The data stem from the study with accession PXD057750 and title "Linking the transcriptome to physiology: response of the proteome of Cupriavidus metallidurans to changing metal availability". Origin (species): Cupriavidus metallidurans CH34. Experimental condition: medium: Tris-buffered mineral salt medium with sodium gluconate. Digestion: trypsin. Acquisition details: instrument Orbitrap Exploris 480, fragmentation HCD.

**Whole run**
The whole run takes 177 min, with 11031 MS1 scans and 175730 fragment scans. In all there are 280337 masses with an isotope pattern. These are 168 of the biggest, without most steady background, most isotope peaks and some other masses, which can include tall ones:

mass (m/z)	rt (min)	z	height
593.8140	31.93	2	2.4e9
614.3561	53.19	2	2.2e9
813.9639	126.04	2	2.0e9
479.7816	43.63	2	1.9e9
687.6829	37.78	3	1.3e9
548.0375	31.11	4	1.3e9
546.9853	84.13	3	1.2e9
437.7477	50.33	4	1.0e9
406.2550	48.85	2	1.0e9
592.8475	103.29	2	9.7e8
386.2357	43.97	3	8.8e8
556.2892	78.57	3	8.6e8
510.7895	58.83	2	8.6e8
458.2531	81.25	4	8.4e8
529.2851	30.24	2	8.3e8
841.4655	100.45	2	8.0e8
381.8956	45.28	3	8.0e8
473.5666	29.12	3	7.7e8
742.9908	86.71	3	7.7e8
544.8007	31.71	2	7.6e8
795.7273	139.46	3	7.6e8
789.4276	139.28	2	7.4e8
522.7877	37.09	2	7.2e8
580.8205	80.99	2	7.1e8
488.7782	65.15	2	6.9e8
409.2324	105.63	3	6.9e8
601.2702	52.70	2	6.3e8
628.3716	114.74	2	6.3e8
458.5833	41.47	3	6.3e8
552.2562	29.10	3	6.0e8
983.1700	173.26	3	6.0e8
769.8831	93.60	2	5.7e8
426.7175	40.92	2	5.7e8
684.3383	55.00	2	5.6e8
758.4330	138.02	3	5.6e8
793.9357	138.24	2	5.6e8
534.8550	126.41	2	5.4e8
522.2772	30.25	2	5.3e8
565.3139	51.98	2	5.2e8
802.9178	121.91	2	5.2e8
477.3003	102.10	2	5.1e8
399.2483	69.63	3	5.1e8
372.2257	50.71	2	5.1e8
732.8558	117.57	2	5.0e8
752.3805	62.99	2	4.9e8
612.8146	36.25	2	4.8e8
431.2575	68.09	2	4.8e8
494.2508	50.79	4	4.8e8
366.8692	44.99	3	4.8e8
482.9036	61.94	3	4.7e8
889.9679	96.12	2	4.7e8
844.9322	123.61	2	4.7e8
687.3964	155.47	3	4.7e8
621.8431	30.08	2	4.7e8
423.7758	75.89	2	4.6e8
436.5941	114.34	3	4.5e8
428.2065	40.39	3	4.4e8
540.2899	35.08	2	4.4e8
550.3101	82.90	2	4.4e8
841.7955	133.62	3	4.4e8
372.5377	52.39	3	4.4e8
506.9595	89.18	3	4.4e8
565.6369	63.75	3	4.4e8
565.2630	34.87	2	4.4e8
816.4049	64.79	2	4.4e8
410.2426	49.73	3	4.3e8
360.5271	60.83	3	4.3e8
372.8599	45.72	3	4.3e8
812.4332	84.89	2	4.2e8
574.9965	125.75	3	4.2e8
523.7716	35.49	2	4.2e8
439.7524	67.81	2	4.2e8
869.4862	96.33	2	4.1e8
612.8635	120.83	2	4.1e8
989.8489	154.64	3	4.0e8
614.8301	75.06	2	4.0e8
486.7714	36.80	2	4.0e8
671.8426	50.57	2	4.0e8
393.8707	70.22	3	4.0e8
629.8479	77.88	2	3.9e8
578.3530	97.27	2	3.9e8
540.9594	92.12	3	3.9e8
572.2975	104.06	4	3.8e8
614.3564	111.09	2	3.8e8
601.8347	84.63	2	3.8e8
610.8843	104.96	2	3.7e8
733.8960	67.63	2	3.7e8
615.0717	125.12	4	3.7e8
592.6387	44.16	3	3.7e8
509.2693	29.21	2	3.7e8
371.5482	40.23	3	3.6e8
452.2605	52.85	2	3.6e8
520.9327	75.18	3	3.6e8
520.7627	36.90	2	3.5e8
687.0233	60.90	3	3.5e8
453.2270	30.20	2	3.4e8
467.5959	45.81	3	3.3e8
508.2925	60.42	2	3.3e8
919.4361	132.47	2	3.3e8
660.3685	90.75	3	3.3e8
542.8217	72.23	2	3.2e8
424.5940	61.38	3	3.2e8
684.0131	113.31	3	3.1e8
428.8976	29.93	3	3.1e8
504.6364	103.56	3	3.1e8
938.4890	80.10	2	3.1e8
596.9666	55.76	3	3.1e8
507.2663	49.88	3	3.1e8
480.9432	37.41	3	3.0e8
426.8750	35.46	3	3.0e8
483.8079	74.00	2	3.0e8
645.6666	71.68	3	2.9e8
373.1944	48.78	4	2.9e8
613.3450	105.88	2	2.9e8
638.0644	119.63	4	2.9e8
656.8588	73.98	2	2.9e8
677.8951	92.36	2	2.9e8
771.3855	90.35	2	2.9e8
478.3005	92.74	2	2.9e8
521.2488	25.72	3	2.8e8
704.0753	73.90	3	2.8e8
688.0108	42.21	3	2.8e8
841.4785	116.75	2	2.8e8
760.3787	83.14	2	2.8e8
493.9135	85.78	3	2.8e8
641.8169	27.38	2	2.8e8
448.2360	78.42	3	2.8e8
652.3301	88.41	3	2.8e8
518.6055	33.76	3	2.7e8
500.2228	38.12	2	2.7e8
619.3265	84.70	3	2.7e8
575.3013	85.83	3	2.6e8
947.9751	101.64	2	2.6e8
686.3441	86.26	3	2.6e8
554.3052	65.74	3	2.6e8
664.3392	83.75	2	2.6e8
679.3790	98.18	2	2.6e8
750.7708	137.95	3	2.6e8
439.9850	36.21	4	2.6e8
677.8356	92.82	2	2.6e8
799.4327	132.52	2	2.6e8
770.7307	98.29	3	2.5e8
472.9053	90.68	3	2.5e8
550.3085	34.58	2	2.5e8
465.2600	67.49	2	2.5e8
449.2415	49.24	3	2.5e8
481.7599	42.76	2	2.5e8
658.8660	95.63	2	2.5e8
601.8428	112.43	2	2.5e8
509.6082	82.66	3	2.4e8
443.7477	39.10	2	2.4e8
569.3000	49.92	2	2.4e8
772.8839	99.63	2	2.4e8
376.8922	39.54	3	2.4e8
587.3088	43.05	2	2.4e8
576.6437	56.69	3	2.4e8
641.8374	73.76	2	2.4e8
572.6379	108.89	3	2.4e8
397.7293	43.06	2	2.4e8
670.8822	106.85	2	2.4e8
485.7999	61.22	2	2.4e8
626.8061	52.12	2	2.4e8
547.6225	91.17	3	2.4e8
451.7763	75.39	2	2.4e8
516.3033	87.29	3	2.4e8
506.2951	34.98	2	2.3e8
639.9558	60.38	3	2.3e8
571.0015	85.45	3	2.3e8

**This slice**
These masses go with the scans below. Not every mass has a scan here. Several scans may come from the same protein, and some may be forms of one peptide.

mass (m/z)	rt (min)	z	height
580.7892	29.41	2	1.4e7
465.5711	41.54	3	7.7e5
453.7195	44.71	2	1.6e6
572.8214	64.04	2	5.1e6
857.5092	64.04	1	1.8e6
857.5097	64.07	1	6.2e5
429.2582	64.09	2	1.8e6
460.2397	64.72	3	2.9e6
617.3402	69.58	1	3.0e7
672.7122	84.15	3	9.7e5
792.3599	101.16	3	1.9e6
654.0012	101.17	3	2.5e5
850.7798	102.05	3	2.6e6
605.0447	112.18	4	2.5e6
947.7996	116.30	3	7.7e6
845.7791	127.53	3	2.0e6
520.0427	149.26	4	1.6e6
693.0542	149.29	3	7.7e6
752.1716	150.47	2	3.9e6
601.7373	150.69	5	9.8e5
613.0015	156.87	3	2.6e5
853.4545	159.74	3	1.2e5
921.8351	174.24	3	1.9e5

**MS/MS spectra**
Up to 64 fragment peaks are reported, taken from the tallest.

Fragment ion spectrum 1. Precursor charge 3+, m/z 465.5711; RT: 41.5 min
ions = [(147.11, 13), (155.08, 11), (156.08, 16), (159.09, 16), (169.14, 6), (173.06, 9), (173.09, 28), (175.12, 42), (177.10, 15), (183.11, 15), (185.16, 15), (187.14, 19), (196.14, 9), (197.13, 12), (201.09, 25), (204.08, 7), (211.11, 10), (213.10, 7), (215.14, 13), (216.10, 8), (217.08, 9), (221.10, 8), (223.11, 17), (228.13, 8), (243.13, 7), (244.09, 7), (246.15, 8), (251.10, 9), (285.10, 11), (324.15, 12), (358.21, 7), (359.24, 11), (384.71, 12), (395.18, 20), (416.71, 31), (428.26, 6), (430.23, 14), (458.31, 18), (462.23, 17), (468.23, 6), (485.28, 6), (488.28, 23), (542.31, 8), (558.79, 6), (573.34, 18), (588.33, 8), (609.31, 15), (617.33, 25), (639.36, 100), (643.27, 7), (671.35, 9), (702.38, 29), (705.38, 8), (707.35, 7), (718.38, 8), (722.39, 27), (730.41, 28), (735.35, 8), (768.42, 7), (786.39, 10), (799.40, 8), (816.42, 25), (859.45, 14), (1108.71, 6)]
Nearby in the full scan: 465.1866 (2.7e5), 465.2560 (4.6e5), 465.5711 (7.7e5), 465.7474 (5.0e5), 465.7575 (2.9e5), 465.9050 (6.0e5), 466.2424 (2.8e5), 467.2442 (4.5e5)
Annotated peaks: imm(W) 159.09; y1 175.12; a2 187.14; b2-H2O 197.13; b2 215.14; internal AWH 395.18; y4 428.26; y9-CH4SO++ 430.23; y9++ 462.23; y5 485.28; y6 542.31; b5 609.31; y7 639.36; y8-CH4SO 722.39; y8 786.39; y9-CH4SO 859.45
Interpretation: ITAWHM[Oxidation]PGGPGVR
Probability correct: 0.99
Alternative assignments: none close
Source protein: Biotin carboxylase (accC, Q1LIT9)

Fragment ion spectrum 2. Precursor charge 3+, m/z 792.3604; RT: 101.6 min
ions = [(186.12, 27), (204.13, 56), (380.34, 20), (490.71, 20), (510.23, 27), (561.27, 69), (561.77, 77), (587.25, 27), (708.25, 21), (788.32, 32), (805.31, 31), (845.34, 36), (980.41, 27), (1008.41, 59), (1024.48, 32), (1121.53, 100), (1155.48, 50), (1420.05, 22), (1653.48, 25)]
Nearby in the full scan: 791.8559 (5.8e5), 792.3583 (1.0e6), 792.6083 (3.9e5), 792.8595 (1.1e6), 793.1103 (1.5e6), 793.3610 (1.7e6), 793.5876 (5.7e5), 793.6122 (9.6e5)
Annotated peaks: y2-H2O 186.12; y2 204.13; b5 510.23; y10++ 561.27; y10++ isotope 561.77; internal PPNYD 587.25; b7 788.32; b8 845.34; a9 980.41; b9 1008.41; y9 1024.48; y10 1121.53; b10 1155.48
Interpretation: VDSHAYDGYFVPPNYDSMIGK
Probability correct: 0.90
Alternative assignments: none close
Source protein: Biotin carboxylase (accC, Q1LIT9)

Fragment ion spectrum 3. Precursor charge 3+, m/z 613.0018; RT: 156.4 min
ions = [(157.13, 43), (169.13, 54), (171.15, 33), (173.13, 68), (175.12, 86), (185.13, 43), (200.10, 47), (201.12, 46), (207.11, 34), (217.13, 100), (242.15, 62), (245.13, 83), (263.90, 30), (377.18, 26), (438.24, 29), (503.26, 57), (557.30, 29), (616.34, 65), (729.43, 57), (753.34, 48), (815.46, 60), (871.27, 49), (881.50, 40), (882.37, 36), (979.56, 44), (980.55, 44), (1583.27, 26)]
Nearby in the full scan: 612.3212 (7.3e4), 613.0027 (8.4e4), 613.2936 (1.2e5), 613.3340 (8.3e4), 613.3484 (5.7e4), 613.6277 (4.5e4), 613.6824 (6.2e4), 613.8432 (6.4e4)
Annotated peaks: y1 175.12; b2 200.10; y4 503.26; y5 616.34; y6 729.43
Interpretation: AQVIESFFSVLIAQER
Probability correct: 0.90
Alternative assignments: none close
Source protein: Cobalt-zinc-cadmium resistance protein CzcC (czcC, P13509)

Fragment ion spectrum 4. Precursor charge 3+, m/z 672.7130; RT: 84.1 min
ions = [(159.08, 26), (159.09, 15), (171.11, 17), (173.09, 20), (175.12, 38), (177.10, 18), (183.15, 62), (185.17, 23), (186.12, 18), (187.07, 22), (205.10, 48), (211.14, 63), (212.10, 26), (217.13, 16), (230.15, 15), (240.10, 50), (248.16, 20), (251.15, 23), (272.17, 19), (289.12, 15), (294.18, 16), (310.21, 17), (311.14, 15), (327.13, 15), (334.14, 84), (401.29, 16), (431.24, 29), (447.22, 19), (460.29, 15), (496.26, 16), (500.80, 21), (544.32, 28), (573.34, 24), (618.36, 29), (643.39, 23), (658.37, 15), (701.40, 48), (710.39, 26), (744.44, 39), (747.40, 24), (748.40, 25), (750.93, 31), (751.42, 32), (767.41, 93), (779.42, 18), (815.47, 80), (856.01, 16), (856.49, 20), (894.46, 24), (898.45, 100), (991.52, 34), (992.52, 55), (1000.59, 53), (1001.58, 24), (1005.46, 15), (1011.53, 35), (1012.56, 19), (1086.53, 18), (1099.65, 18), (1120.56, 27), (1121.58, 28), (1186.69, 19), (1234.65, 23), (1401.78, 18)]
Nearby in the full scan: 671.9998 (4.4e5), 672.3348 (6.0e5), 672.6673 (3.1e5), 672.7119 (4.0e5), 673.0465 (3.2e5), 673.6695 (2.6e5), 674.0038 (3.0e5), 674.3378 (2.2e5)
Annotated peaks: y1 175.12; a2 177.10; b2 205.10; internal PLV 310.21; y4 431.24; y9++ 500.80; y5 544.32; y6 643.39; y14++ 701.40; y7 744.44; y15++ 750.93; y15++ isotope 751.42; y8 815.47; y17++ 856.01; y9 1000.59; y10 1099.65; y11 1186.69; y14 1401.78
Interpretation: FGTPLVSGASVK[Carbamidomethyl]ATVIAQGR
Probability correct: 0.90
Alternative assignments: none close
Source protein: Large ribosomal subunit protein bL21 (rplU, Q1LIP8)

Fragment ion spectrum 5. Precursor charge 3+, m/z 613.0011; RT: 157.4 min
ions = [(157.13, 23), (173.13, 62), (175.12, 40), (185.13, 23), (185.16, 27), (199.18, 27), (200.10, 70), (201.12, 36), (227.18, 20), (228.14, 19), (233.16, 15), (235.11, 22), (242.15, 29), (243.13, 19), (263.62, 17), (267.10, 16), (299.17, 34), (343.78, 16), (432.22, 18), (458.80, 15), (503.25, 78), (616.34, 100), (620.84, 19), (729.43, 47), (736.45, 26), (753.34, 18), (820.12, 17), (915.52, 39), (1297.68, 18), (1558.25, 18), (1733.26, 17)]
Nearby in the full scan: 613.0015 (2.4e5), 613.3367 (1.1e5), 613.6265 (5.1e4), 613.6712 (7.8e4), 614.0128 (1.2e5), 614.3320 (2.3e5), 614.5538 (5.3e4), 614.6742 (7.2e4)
Same precursor as scan 3. Recurring here: that scan's b2, y1, y4, y5 and y6.
Annotated peaks: internal IA-CO 157.13; y1 175.12; internal IA 185.13; internal LI-CO 199.18; b2 200.10; internal LI 227.18; internal QV 228.14; internal SF 235.11; internal IE 243.13; b3 299.17; y3 432.22; y4 503.25; y5 616.34; y6 729.43; y8 915.52
Interpretation: AQVIESFFSVLIAQER
Probability correct: 0.99
Alternative assignments: none close
Source protein: Cobalt-zinc-cadmium resistance protein CzcC (czcC, P13509)

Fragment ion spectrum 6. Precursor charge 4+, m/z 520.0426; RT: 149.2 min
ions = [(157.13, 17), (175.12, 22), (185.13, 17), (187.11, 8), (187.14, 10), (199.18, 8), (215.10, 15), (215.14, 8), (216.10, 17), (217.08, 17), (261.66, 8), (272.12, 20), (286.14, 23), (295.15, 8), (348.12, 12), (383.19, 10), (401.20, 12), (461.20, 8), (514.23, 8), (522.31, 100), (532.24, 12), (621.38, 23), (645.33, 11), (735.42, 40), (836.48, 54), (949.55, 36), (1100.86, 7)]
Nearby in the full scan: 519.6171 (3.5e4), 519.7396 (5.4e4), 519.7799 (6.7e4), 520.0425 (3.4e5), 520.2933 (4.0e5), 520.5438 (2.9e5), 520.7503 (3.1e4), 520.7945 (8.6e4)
Annotated peaks: a2 157.13; y1 175.12; b2 185.13; internal VD-CO 187.11; internal LT-CO 187.14; internal VD 215.10; internal LT 215.14; internal TN 216.10; internal SE 217.08; y4++ 261.66; internal VDG 272.12; internal DGI 286.14; y2-NH3 295.15; internal SEM 348.12; internal ALSE 401.20; internal LSEM 461.20; y4 522.31; y5 621.38; b6 645.33; y6 735.42; y7 836.48; y8 949.55
Interpretation: IALSEMVVDGILTNVPLHR
Probability correct: 0.90
Alternative assignments: none close
Source protein: Biotin carboxylase (accC, Q1LIT9)

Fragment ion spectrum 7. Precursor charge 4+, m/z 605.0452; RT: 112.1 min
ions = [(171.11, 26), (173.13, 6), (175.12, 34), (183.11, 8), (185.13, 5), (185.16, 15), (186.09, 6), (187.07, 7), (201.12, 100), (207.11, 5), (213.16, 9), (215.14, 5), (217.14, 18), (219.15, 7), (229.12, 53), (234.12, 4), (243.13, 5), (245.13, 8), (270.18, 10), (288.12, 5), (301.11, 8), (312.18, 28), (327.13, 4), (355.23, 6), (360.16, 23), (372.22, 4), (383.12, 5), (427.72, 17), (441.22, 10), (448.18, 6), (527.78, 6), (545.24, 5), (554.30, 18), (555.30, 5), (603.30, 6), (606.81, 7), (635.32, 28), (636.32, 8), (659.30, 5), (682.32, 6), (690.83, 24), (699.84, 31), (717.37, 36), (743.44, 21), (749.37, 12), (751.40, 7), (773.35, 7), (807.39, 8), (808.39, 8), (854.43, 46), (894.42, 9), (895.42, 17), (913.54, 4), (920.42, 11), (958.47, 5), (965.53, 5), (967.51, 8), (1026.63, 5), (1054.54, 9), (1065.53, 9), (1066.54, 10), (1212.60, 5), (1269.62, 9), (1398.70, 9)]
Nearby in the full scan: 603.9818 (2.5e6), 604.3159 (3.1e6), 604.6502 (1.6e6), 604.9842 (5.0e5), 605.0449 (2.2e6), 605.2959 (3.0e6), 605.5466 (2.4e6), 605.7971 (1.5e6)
Annotated peaks: y1 175.12; internal AN 186.09; internal DA 187.07; a2 201.12; internal LE-CO 215.14; internal LM-CO 217.14; b2 229.12; internal LE 243.13; internal LM 245.13; internal DAN 301.11; y2 312.18; b3 360.16; y6++ 427.72; y3 441.22; y8++ 527.78; y4 554.30; y10++ 606.81; y11++ 635.32; b6 659.30; y12-H2O++ 690.83; y12++ 699.84; y5 717.37; y13++ 749.37; b7 773.35; y6 854.43; b8 920.42; y7 967.51; y8 1054.54; y10 1212.60; y11 1269.62
Interpretation: DLMLDANFVEGGTSIHYLEHR
Probability correct: 0.99
Alternative assignments: none close
Source protein: Biotin carboxylase (accC, Q1LIT9)

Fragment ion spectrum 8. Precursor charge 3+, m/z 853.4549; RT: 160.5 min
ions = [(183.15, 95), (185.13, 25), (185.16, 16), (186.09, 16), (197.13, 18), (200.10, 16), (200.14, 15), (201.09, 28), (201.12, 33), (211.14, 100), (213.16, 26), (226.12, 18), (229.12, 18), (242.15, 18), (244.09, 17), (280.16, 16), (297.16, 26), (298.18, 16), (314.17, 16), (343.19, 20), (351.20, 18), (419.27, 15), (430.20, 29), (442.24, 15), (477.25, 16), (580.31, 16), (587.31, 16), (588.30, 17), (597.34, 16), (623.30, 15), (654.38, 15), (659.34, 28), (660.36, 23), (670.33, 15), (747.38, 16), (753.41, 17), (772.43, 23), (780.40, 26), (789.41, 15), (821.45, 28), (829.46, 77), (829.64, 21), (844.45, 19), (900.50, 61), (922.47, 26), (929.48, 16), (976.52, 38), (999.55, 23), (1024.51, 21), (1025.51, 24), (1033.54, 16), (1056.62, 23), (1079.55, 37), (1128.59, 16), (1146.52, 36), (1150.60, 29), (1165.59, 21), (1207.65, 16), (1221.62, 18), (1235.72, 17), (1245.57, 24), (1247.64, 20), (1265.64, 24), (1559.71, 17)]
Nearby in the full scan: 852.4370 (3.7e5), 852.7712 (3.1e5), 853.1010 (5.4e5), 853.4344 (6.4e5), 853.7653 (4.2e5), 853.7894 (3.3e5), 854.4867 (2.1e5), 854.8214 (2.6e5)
Annotated peaks: y2-H2O 200.14; b2 201.09; y2-NH3 201.12; y14-NH3++ 659.34; b8 753.41; y8 821.45; y11 1079.55; y12 1150.60; y13 1221.62
Interpretation: EAAGPLTLEAALSLAAGSNFNLSAAAK
Probability correct: 0.60
Alternative assignments: another sequence or form [0.40]
Source protein: Cobalt-zinc-cadmium resistance protein CzcC (czcC, P13509), if the peptide is right

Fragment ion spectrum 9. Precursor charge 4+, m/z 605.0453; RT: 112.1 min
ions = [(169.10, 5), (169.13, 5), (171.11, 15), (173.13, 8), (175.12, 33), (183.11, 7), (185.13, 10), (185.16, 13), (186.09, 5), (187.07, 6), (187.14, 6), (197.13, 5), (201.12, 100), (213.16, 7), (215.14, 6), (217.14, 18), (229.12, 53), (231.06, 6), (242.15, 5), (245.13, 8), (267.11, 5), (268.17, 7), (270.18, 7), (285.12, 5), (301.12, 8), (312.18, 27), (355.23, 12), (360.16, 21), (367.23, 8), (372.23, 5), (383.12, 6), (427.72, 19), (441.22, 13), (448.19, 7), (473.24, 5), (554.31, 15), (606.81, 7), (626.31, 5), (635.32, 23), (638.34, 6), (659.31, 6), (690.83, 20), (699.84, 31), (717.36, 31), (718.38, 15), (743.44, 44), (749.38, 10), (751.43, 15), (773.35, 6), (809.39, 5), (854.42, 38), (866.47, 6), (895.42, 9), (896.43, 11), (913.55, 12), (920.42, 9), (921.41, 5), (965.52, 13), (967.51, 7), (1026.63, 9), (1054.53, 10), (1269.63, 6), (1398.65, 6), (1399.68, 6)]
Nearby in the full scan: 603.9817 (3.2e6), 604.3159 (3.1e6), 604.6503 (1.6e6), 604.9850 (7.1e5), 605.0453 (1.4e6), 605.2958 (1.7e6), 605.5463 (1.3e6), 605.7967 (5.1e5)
Same precursor as scan 7 and at about the same time. The peaks in common include scan 7's y6++, y7, y8, y10++, y11, y11++, y12++ and y13++.
Annotated peaks: y1 175.12; internal AN 186.09; internal DA 187.07; a2 201.12; internal LM-CO 217.14; b2 229.12; internal LM 245.13; internal EH 267.11; internal DAN 301.12; y2 312.18; b3 360.16; y6++ 427.72; y3 441.22; internal DANF 448.19; b4 473.24; y4 554.31; y10++ 606.81; y11-H2O++ 626.31; y11++ 635.32; b6 659.31; y12-H2O++ 690.83; y12++ 699.84; y5 717.36; y13++ 749.38; b7 773.35; y6 854.42; b8 920.42; y7 967.51; y8 1054.53; y11 1269.63
Interpretation: DLMLDANFVEGGTSIHYLEHR
Probability correct: 0.99
Alternative assignments: none close
Source protein: Biotin carboxylase (accC, Q1LIT9)

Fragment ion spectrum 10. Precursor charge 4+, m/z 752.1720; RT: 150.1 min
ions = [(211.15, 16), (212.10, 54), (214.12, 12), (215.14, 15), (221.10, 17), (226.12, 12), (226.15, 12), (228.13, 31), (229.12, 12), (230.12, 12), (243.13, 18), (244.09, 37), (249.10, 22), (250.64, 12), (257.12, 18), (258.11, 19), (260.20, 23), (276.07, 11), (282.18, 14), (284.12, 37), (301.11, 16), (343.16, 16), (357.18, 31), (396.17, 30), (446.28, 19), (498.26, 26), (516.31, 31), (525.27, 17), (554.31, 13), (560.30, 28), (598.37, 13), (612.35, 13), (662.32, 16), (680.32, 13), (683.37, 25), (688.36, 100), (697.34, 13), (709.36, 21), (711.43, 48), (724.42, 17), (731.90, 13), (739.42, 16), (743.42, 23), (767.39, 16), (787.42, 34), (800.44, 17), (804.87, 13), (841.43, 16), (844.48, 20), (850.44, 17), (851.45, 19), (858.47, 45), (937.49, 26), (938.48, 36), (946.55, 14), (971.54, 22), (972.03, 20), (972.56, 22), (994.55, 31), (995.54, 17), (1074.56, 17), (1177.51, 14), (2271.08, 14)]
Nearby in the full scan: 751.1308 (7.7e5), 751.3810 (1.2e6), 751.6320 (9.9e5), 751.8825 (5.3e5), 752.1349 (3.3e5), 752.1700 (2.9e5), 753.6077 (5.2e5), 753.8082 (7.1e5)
Annotated peaks: internal AVG 228.13; internal AGD 244.09; internal GAE 258.11; y2 260.20; internal IPA 282.18; internal PAD 284.12; internal GDQ 301.11; internal VEQ 357.18; internal PADIGA 525.27; y5 560.30; b5 598.37; y7 688.36; b6 711.43; b14++ 739.42; y8 787.42; y9-NH3 841.43; y9 858.47; y10 971.54; b9 994.55
Interpretation: LKVEQIPADIGAEITLDQVLAVGAGDQIK selected as M+1
Probability correct: 0.90
Alternative assignments: none close
Source protein: Large ribosomal subunit protein bL21 (rplU, Q1LIP8)

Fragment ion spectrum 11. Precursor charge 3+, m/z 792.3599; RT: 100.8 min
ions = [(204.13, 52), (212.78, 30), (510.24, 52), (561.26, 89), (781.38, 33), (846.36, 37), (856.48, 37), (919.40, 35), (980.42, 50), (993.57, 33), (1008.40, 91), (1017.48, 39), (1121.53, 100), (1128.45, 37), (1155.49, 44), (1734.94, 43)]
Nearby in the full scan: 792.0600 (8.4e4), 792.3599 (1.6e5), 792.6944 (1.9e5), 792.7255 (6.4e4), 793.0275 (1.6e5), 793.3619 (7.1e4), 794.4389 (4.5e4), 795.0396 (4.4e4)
The same precursor as scan 2. The peaks in common include scan 2's b5, b9, b10, y2, y10 and y10++.
Annotated peaks: y2 204.13; b5 510.24; y10++ 561.26; a9 980.42; b9 1008.40; y10 1121.53; b10 1155.49
Interpretation: VDSHAYDGYFVPPNYDSMIGK
Probability correct: 0.90
Alternative assignments: none close
Source protein: Biotin carboxylase (accC, Q1LIT9)

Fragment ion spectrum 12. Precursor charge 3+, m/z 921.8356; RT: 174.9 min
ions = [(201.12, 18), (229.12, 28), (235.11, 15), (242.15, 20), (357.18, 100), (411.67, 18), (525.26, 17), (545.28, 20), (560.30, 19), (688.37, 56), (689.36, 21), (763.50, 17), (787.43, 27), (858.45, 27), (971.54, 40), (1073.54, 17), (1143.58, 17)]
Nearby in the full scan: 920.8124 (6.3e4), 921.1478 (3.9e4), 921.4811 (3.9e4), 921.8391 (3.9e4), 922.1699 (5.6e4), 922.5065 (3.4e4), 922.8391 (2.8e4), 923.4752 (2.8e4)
Annotated peaks: a2 201.12; b2 229.12; internal QI 242.15; b3 357.18; internal PADIGA 525.26; y5 560.30; y7 688.37; y8 787.43; y10 971.54
Interpretation: VEQIPADIGAEITLDQVLAVGAGDQIK
Probability correct: 0.90
Alternative assignments: none close
Source protein: Large ribosomal subunit protein bL21 (rplU, Q1LIP8)

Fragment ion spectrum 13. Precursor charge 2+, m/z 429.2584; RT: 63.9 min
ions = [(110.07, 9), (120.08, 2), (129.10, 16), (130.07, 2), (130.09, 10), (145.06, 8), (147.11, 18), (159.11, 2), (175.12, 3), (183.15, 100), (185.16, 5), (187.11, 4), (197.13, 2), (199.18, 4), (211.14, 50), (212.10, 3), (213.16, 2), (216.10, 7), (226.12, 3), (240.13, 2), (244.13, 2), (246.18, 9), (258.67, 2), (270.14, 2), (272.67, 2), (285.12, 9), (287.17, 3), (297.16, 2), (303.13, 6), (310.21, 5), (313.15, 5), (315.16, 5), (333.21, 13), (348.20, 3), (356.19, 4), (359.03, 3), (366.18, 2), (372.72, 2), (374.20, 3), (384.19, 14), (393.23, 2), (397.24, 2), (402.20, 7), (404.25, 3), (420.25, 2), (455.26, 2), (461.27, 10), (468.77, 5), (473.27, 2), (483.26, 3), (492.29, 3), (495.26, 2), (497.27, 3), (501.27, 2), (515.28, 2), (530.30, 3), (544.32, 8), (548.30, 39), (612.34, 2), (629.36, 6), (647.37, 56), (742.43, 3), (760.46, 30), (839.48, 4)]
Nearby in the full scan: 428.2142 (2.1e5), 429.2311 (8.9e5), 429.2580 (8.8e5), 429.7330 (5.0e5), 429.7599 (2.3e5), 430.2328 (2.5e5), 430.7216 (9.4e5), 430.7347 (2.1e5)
Annotated peaks: y1-H2O 129.10; y1-NH3 130.09; internal SG 145.06; y1 147.11; internal VS-CO 159.11; a2 183.15; internal LV-CO 185.16; internal VS 187.11; b2 211.14; internal LV 213.16; internal SGA 216.10; internal VSG-H2O 226.12; internal VSG 244.13; y2 246.18; internal SGAS 303.13; b3 310.21; internal VSGA 315.16; y3 333.21; b4 397.24; y4 404.25; y5 461.27; y6-H2O 530.30; y6 548.30; b7 612.34; y7-H2O 629.36; y7 647.37; y8 760.46
Interpretation: PLVSGASVK
Probability correct: 0.99
Alternative assignments: none close
Source protein: Large ribosomal subunit protein bL21 (rplU, Q1LIP8)

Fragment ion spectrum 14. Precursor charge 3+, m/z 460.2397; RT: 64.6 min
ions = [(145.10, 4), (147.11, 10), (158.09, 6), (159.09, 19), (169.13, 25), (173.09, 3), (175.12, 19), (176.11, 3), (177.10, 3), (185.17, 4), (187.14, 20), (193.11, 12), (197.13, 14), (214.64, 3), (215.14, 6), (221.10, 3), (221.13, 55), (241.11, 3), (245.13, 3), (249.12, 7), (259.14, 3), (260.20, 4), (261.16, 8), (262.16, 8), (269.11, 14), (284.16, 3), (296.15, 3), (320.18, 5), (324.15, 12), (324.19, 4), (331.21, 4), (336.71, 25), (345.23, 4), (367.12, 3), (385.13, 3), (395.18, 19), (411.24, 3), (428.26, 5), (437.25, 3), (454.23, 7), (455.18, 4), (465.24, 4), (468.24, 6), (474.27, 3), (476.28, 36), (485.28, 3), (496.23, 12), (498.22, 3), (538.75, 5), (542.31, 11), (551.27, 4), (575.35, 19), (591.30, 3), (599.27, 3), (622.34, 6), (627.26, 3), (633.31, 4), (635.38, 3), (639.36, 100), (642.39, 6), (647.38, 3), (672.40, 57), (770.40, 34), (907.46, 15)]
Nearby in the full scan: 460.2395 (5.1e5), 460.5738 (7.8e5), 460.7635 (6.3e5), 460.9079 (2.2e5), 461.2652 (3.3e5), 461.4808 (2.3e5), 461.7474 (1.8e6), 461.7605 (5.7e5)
Against scan 1, the neutral mass is about 15.99 Da lighter. Shared peaks include scan 1's b2, y1, y4, y5, y6 and y7. Shifted by that mass, divided by the ion's charge: that scan's y8 to 770.40, y9++ to 454.23.
Annotated peaks: internal TA-CO 145.10; y1-NH3 158.09; imm(W) 159.09; internal TA 173.09; y1 175.12; a2 187.14; b2-H2O 197.13; y4++ 214.64; b2 215.14; internal HM-CO 241.11; internal HM 269.11; b5-H2O++ 296.15; y7++ 320.18; internal WH 324.15; y3 331.21; internal AWH 395.18; y4-NH3 411.24; y4 428.26; y9++ 454.23; internal WHM 455.18; y5 485.28; internal TAWH 496.23; y10-NH3++ 538.75; y6 542.31; b5-H2O 591.30; y7-NH3 622.34; y12++ 633.31; y7 639.36; y8 770.40; y9 907.46
Interpretation: ITAWHMPGGPGVR
Probability correct: 0.99
Alternative assignments: none close
Source protein: Biotin carboxylase (accC, Q1LIT9)

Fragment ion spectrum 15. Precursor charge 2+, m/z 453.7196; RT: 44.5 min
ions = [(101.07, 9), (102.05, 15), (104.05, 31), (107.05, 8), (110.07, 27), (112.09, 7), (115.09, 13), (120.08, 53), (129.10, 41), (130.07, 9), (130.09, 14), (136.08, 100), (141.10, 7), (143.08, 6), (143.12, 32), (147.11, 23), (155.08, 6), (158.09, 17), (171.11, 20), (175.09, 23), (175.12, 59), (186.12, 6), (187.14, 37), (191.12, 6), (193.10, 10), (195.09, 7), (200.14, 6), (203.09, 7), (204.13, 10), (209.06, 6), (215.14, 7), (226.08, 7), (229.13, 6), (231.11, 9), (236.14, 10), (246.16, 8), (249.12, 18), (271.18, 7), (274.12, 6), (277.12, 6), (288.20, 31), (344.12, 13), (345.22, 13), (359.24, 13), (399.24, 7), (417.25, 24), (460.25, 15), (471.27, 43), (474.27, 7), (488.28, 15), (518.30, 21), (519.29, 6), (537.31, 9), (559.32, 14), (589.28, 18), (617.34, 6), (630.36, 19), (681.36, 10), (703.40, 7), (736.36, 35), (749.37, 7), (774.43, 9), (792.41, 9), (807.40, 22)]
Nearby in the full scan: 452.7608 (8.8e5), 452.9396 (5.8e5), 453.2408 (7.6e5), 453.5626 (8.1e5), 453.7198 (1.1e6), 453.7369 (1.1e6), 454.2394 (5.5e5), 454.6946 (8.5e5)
Annotated peaks: imm(Q) 101.07; imm(E) 102.05; imm(R-NH3) 112.09; imm(Y) 136.08; y1-NH3 158.09; y1 175.12; b2-NH3 209.06; b2 226.08; y2-NH3 271.18; y2 288.20; y3-H2O 399.24; y3 417.25; y4 518.30; y5 681.36
Interpretation: [Gln->pyro-Glu]-QNYTELR
Probability correct: 0.99
Alternative assignments: none close
Source protein: Large ribosomal subunit protein bL21 (rplU, Q1LIP8)

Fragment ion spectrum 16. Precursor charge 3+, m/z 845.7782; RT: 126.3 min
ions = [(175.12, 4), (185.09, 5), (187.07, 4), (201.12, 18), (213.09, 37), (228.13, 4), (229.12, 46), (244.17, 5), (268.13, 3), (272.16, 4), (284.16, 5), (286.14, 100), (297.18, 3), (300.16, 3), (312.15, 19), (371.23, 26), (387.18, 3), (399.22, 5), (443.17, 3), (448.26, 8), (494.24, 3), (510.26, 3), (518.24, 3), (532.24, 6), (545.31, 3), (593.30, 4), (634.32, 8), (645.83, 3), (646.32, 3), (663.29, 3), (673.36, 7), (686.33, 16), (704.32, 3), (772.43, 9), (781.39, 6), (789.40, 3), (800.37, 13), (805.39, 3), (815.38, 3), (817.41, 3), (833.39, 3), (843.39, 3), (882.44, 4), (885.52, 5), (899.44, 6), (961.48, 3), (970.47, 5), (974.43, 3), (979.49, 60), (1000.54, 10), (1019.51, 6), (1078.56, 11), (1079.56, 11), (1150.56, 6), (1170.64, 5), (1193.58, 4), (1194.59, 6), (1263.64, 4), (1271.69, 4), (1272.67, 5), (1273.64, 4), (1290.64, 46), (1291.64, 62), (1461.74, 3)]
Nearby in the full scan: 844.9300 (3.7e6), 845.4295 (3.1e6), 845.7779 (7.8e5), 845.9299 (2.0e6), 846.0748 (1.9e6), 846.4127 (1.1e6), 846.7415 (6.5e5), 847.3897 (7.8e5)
Annotated peaks: y1 175.12; b2 228.13; b9++ 510.26; y4 545.31; b5 593.30; y5 673.36; y6 772.43; y7 885.52; y8 1000.54; b9 1019.51; b10 1150.56; y10 1170.64; b11 1263.64; y11 1271.69
Interpretation: VQVEHPVTEMITGIDIVQEQIR selected as M+1
Probability correct: 0.90
Alternative assignments: none close
Source protein: Biotin carboxylase (accC, Q1LIT9)

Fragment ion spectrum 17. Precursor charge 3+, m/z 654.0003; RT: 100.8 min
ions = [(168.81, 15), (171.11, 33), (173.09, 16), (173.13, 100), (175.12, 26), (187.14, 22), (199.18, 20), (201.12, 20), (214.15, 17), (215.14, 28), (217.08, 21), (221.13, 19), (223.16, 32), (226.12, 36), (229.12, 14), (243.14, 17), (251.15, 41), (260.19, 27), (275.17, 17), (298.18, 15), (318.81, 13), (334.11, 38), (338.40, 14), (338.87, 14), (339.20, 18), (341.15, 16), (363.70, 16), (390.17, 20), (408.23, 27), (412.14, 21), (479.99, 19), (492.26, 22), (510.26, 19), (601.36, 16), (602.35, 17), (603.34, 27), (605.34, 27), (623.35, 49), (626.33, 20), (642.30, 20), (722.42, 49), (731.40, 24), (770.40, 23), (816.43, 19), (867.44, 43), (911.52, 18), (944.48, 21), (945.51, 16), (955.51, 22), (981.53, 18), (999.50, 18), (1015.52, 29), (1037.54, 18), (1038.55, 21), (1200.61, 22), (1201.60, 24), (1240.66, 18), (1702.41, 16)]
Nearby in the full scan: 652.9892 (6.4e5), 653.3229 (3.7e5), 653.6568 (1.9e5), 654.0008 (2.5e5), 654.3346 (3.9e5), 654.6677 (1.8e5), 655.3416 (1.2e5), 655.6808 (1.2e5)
Annotated peaks: nothing assigned
Interpretation: no peptide assigned

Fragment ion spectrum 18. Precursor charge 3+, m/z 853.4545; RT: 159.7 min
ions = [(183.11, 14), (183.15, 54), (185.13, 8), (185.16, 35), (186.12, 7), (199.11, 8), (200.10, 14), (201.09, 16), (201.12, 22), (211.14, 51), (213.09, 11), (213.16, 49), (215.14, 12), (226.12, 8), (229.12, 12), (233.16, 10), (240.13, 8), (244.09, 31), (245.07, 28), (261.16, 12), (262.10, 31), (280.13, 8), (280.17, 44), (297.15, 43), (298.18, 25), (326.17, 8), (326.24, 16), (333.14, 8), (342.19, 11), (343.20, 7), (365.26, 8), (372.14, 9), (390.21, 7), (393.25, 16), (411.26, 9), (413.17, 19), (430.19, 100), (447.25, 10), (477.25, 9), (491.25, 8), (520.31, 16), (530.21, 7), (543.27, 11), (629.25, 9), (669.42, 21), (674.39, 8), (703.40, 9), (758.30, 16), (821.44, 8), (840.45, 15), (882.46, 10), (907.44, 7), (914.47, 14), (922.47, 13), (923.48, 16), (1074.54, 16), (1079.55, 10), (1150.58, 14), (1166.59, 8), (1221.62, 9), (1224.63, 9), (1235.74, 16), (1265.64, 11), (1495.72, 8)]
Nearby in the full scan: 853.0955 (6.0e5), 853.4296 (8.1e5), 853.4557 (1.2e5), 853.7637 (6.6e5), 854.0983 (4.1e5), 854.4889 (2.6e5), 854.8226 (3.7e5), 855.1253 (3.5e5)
Annotated peaks: b2 201.09; y2-NH3 201.12; y4-NH3 343.20; y5 447.25; y7 674.39; y8 821.44; b9 882.46; y11 1079.55; y12 1150.58; y13 1221.62; b13 1224.63
Interpretation: EAAGPLTLEAALSLAAGSNFNLSAAAK
Probability correct: 0.90
Alternative assignments: none close
Source protein: Cobalt-zinc-cadmium resistance protein CzcC (czcC, P13509)
Another precursor seems to contribute: LVLFETPNC[Carbamidomethyl]WAEVSAPLSLPAQD/3 at m/z 853.10, with b2 213.16; y2 262.10; b3 326.24; y3 333.14; y4 430.19; y5 543.27; b6 703.40; y8 840.45

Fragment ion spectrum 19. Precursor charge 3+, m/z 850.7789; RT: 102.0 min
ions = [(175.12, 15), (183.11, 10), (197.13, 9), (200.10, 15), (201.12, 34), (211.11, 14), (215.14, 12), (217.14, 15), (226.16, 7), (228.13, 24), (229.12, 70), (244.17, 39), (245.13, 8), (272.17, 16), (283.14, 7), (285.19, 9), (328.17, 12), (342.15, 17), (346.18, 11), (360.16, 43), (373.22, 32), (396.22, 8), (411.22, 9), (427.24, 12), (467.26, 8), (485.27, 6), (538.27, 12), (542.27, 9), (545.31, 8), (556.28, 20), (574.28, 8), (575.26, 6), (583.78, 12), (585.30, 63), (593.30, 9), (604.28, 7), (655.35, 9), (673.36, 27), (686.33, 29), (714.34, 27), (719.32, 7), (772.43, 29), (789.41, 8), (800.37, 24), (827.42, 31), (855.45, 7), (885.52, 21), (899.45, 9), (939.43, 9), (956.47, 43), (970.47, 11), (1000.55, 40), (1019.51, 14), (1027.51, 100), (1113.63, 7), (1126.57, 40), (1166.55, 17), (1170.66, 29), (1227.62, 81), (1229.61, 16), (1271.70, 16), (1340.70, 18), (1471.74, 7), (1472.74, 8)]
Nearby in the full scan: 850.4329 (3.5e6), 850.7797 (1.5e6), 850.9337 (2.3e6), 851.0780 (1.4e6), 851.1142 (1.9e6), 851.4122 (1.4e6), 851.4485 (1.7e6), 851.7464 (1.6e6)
Annotated peaks: y1 175.12; b2-NH3 211.11; b2 228.13; y4 545.31; b10-NH3++ 575.26; b10++ 583.78; b5 593.30; y5-H2O 655.35; y5 673.36; y6 772.43; y7 885.52; y8 1000.55; b9 1019.51; y9 1113.63; b10 1166.55; y10 1170.66; y11 1271.70
Interpretation: VQVEHPVTEM[Oxidation]ITGIDIVQEQIR
Probability correct: 0.99
Alternative assignments: none close
Source protein: Biotin carboxylase (accC, Q1LIT9)

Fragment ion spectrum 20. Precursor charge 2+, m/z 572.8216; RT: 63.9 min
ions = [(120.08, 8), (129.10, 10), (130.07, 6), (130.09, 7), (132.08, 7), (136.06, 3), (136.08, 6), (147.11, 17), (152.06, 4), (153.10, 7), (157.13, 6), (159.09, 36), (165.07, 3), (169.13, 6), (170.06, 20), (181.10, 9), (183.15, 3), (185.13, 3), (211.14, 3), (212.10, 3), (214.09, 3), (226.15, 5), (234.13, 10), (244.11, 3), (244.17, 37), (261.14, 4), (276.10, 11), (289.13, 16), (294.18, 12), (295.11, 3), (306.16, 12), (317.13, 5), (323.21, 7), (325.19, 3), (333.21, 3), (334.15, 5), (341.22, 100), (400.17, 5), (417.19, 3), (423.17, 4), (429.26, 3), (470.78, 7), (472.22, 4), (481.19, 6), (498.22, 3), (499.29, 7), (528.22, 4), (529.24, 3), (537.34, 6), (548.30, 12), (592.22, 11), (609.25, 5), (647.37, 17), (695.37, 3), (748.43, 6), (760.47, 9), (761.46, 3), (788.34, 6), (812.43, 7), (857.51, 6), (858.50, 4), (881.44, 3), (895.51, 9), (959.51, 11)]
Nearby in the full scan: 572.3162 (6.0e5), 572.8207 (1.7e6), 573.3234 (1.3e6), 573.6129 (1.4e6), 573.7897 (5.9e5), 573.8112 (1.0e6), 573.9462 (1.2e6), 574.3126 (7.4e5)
Compared with scan 13, the neutral mass is about 287.13 Da heavier. The peaks in common include that scan's y1, y3, y6 and y7.
Annotated peaks: imm(F) 120.08; y1-H2O 129.10; y1-NH3 130.09; y1 147.11; y3 333.21; y9++ 429.26; y10++ 470.78; y11++ 499.29; y6 548.30; y7 647.37; b9 812.43; y9 857.51
Interpretation: FGT[Dehydrated]PLVSGASVK
Probability correct: 0.90
Alternative assignments: none close
Source protein: Large ribosomal subunit protein bL21 (rplU, Q1LIP8)

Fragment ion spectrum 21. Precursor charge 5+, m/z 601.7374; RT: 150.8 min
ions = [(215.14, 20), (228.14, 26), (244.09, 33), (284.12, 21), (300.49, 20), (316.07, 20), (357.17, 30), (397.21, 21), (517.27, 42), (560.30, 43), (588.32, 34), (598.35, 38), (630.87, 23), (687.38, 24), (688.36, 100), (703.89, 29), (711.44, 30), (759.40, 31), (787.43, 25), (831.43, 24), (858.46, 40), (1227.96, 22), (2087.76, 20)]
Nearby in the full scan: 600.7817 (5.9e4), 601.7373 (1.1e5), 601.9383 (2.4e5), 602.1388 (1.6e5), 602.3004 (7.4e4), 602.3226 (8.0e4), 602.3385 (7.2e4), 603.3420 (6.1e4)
Relative to scan 12, the neutral mass is about 241.17 Da heavier. Shared peaks include scan 12's y5, y7 and y8. Moved by the same mass: that scan's b3 to 598.35 (b5 here).
Annotated peaks: internal AVG 228.14; internal PAD 284.12; internal VEQ 357.17; internal IPAD 397.21; y5 560.30; b5 598.35; y7 688.36; b6 711.44; y8 787.43
Interpretation: LKVEQIPADIGAEITLDQVLAVGAGDQIK
Probability correct: 0.60
Alternative assignments: another sequence or form [0.40]
Source protein: Large ribosomal subunit protein bL21 (rplU, Q1LIP8), if the peptide is right

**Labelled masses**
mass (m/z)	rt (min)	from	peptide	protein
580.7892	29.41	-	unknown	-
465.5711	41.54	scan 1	ITAWHM[Oxidation]PGGPGVR	accC
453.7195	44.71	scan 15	[Gln->pyro-Glu]-QNYTELR	rplU
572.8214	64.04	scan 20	FGT[Dehydrated]PLVSGASVK	rplU
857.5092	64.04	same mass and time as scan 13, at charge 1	PLVSGASVK	rplU
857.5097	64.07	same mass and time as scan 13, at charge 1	PLVSGASVK	rplU
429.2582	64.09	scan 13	PLVSGASVK	rplU
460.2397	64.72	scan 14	ITAWHMPGGPGVR	accC
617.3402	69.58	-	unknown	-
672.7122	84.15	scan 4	FGTPLVSGASVK[Carbamidomethyl]ATVIAQGR	rplU
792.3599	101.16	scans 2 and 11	VDSHAYDGYFVPPNYDSMIGK	accC
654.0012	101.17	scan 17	unknown	-
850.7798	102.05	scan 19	VQVEHPVTEM[Oxidation]ITGIDIVQEQIR	accC
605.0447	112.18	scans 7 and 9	DLMLDANFVEGGTSIHYLEHR	accC
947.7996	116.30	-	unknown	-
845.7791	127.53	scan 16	VQVEHPVTEMITGIDIVQEQIR selected as M+1	accC
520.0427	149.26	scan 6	IALSEMVVDGILTNVPLHR	accC
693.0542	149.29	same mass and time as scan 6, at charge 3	IALSEMVVDGILTNVPLHR	accC
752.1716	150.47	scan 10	LKVEQIPADIGAEITLDQVLAVGAGDQIK selected as M+1	rplU
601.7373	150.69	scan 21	LKVEQIPADIGAEITLDQVLAVGAGDQIK (uncertain)	rplU, if the peptide is right
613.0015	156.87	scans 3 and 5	AQVIESFFSVLIAQER	czcC
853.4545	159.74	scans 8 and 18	EAAGPLTLEAALSLAAGSNFNLSAAAK	czcC
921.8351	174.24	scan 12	VEQIPADIGAEITLDQVLAVGAGDQIK	rplU

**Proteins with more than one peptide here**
- Scans 1, 2, 6, 7, 9, 11, 14, 16 and 19: 5 peptides of Biotin carboxylase (accC, Q1LIT9). These scans cover residues 315-336, 376-409 and 426-465 of its 477 residues.
- Scans 3, 5 and 18: 2 peptides of Cobalt-zinc-cadmium resistance protein CzcC (czcC, P13509). These scans cover residues 37-63 and 138-153 of its 418 residues. Scan 8 may belong here too.
- Scans 4, 10, 12, 13, 15 and 20: 6 peptides of Large ribosomal subunit protein bL21 (rplU, Q1LIP8). These scans cover residues 20-68 and 91-97 of its 103 residues. Scan 21 may belong here too.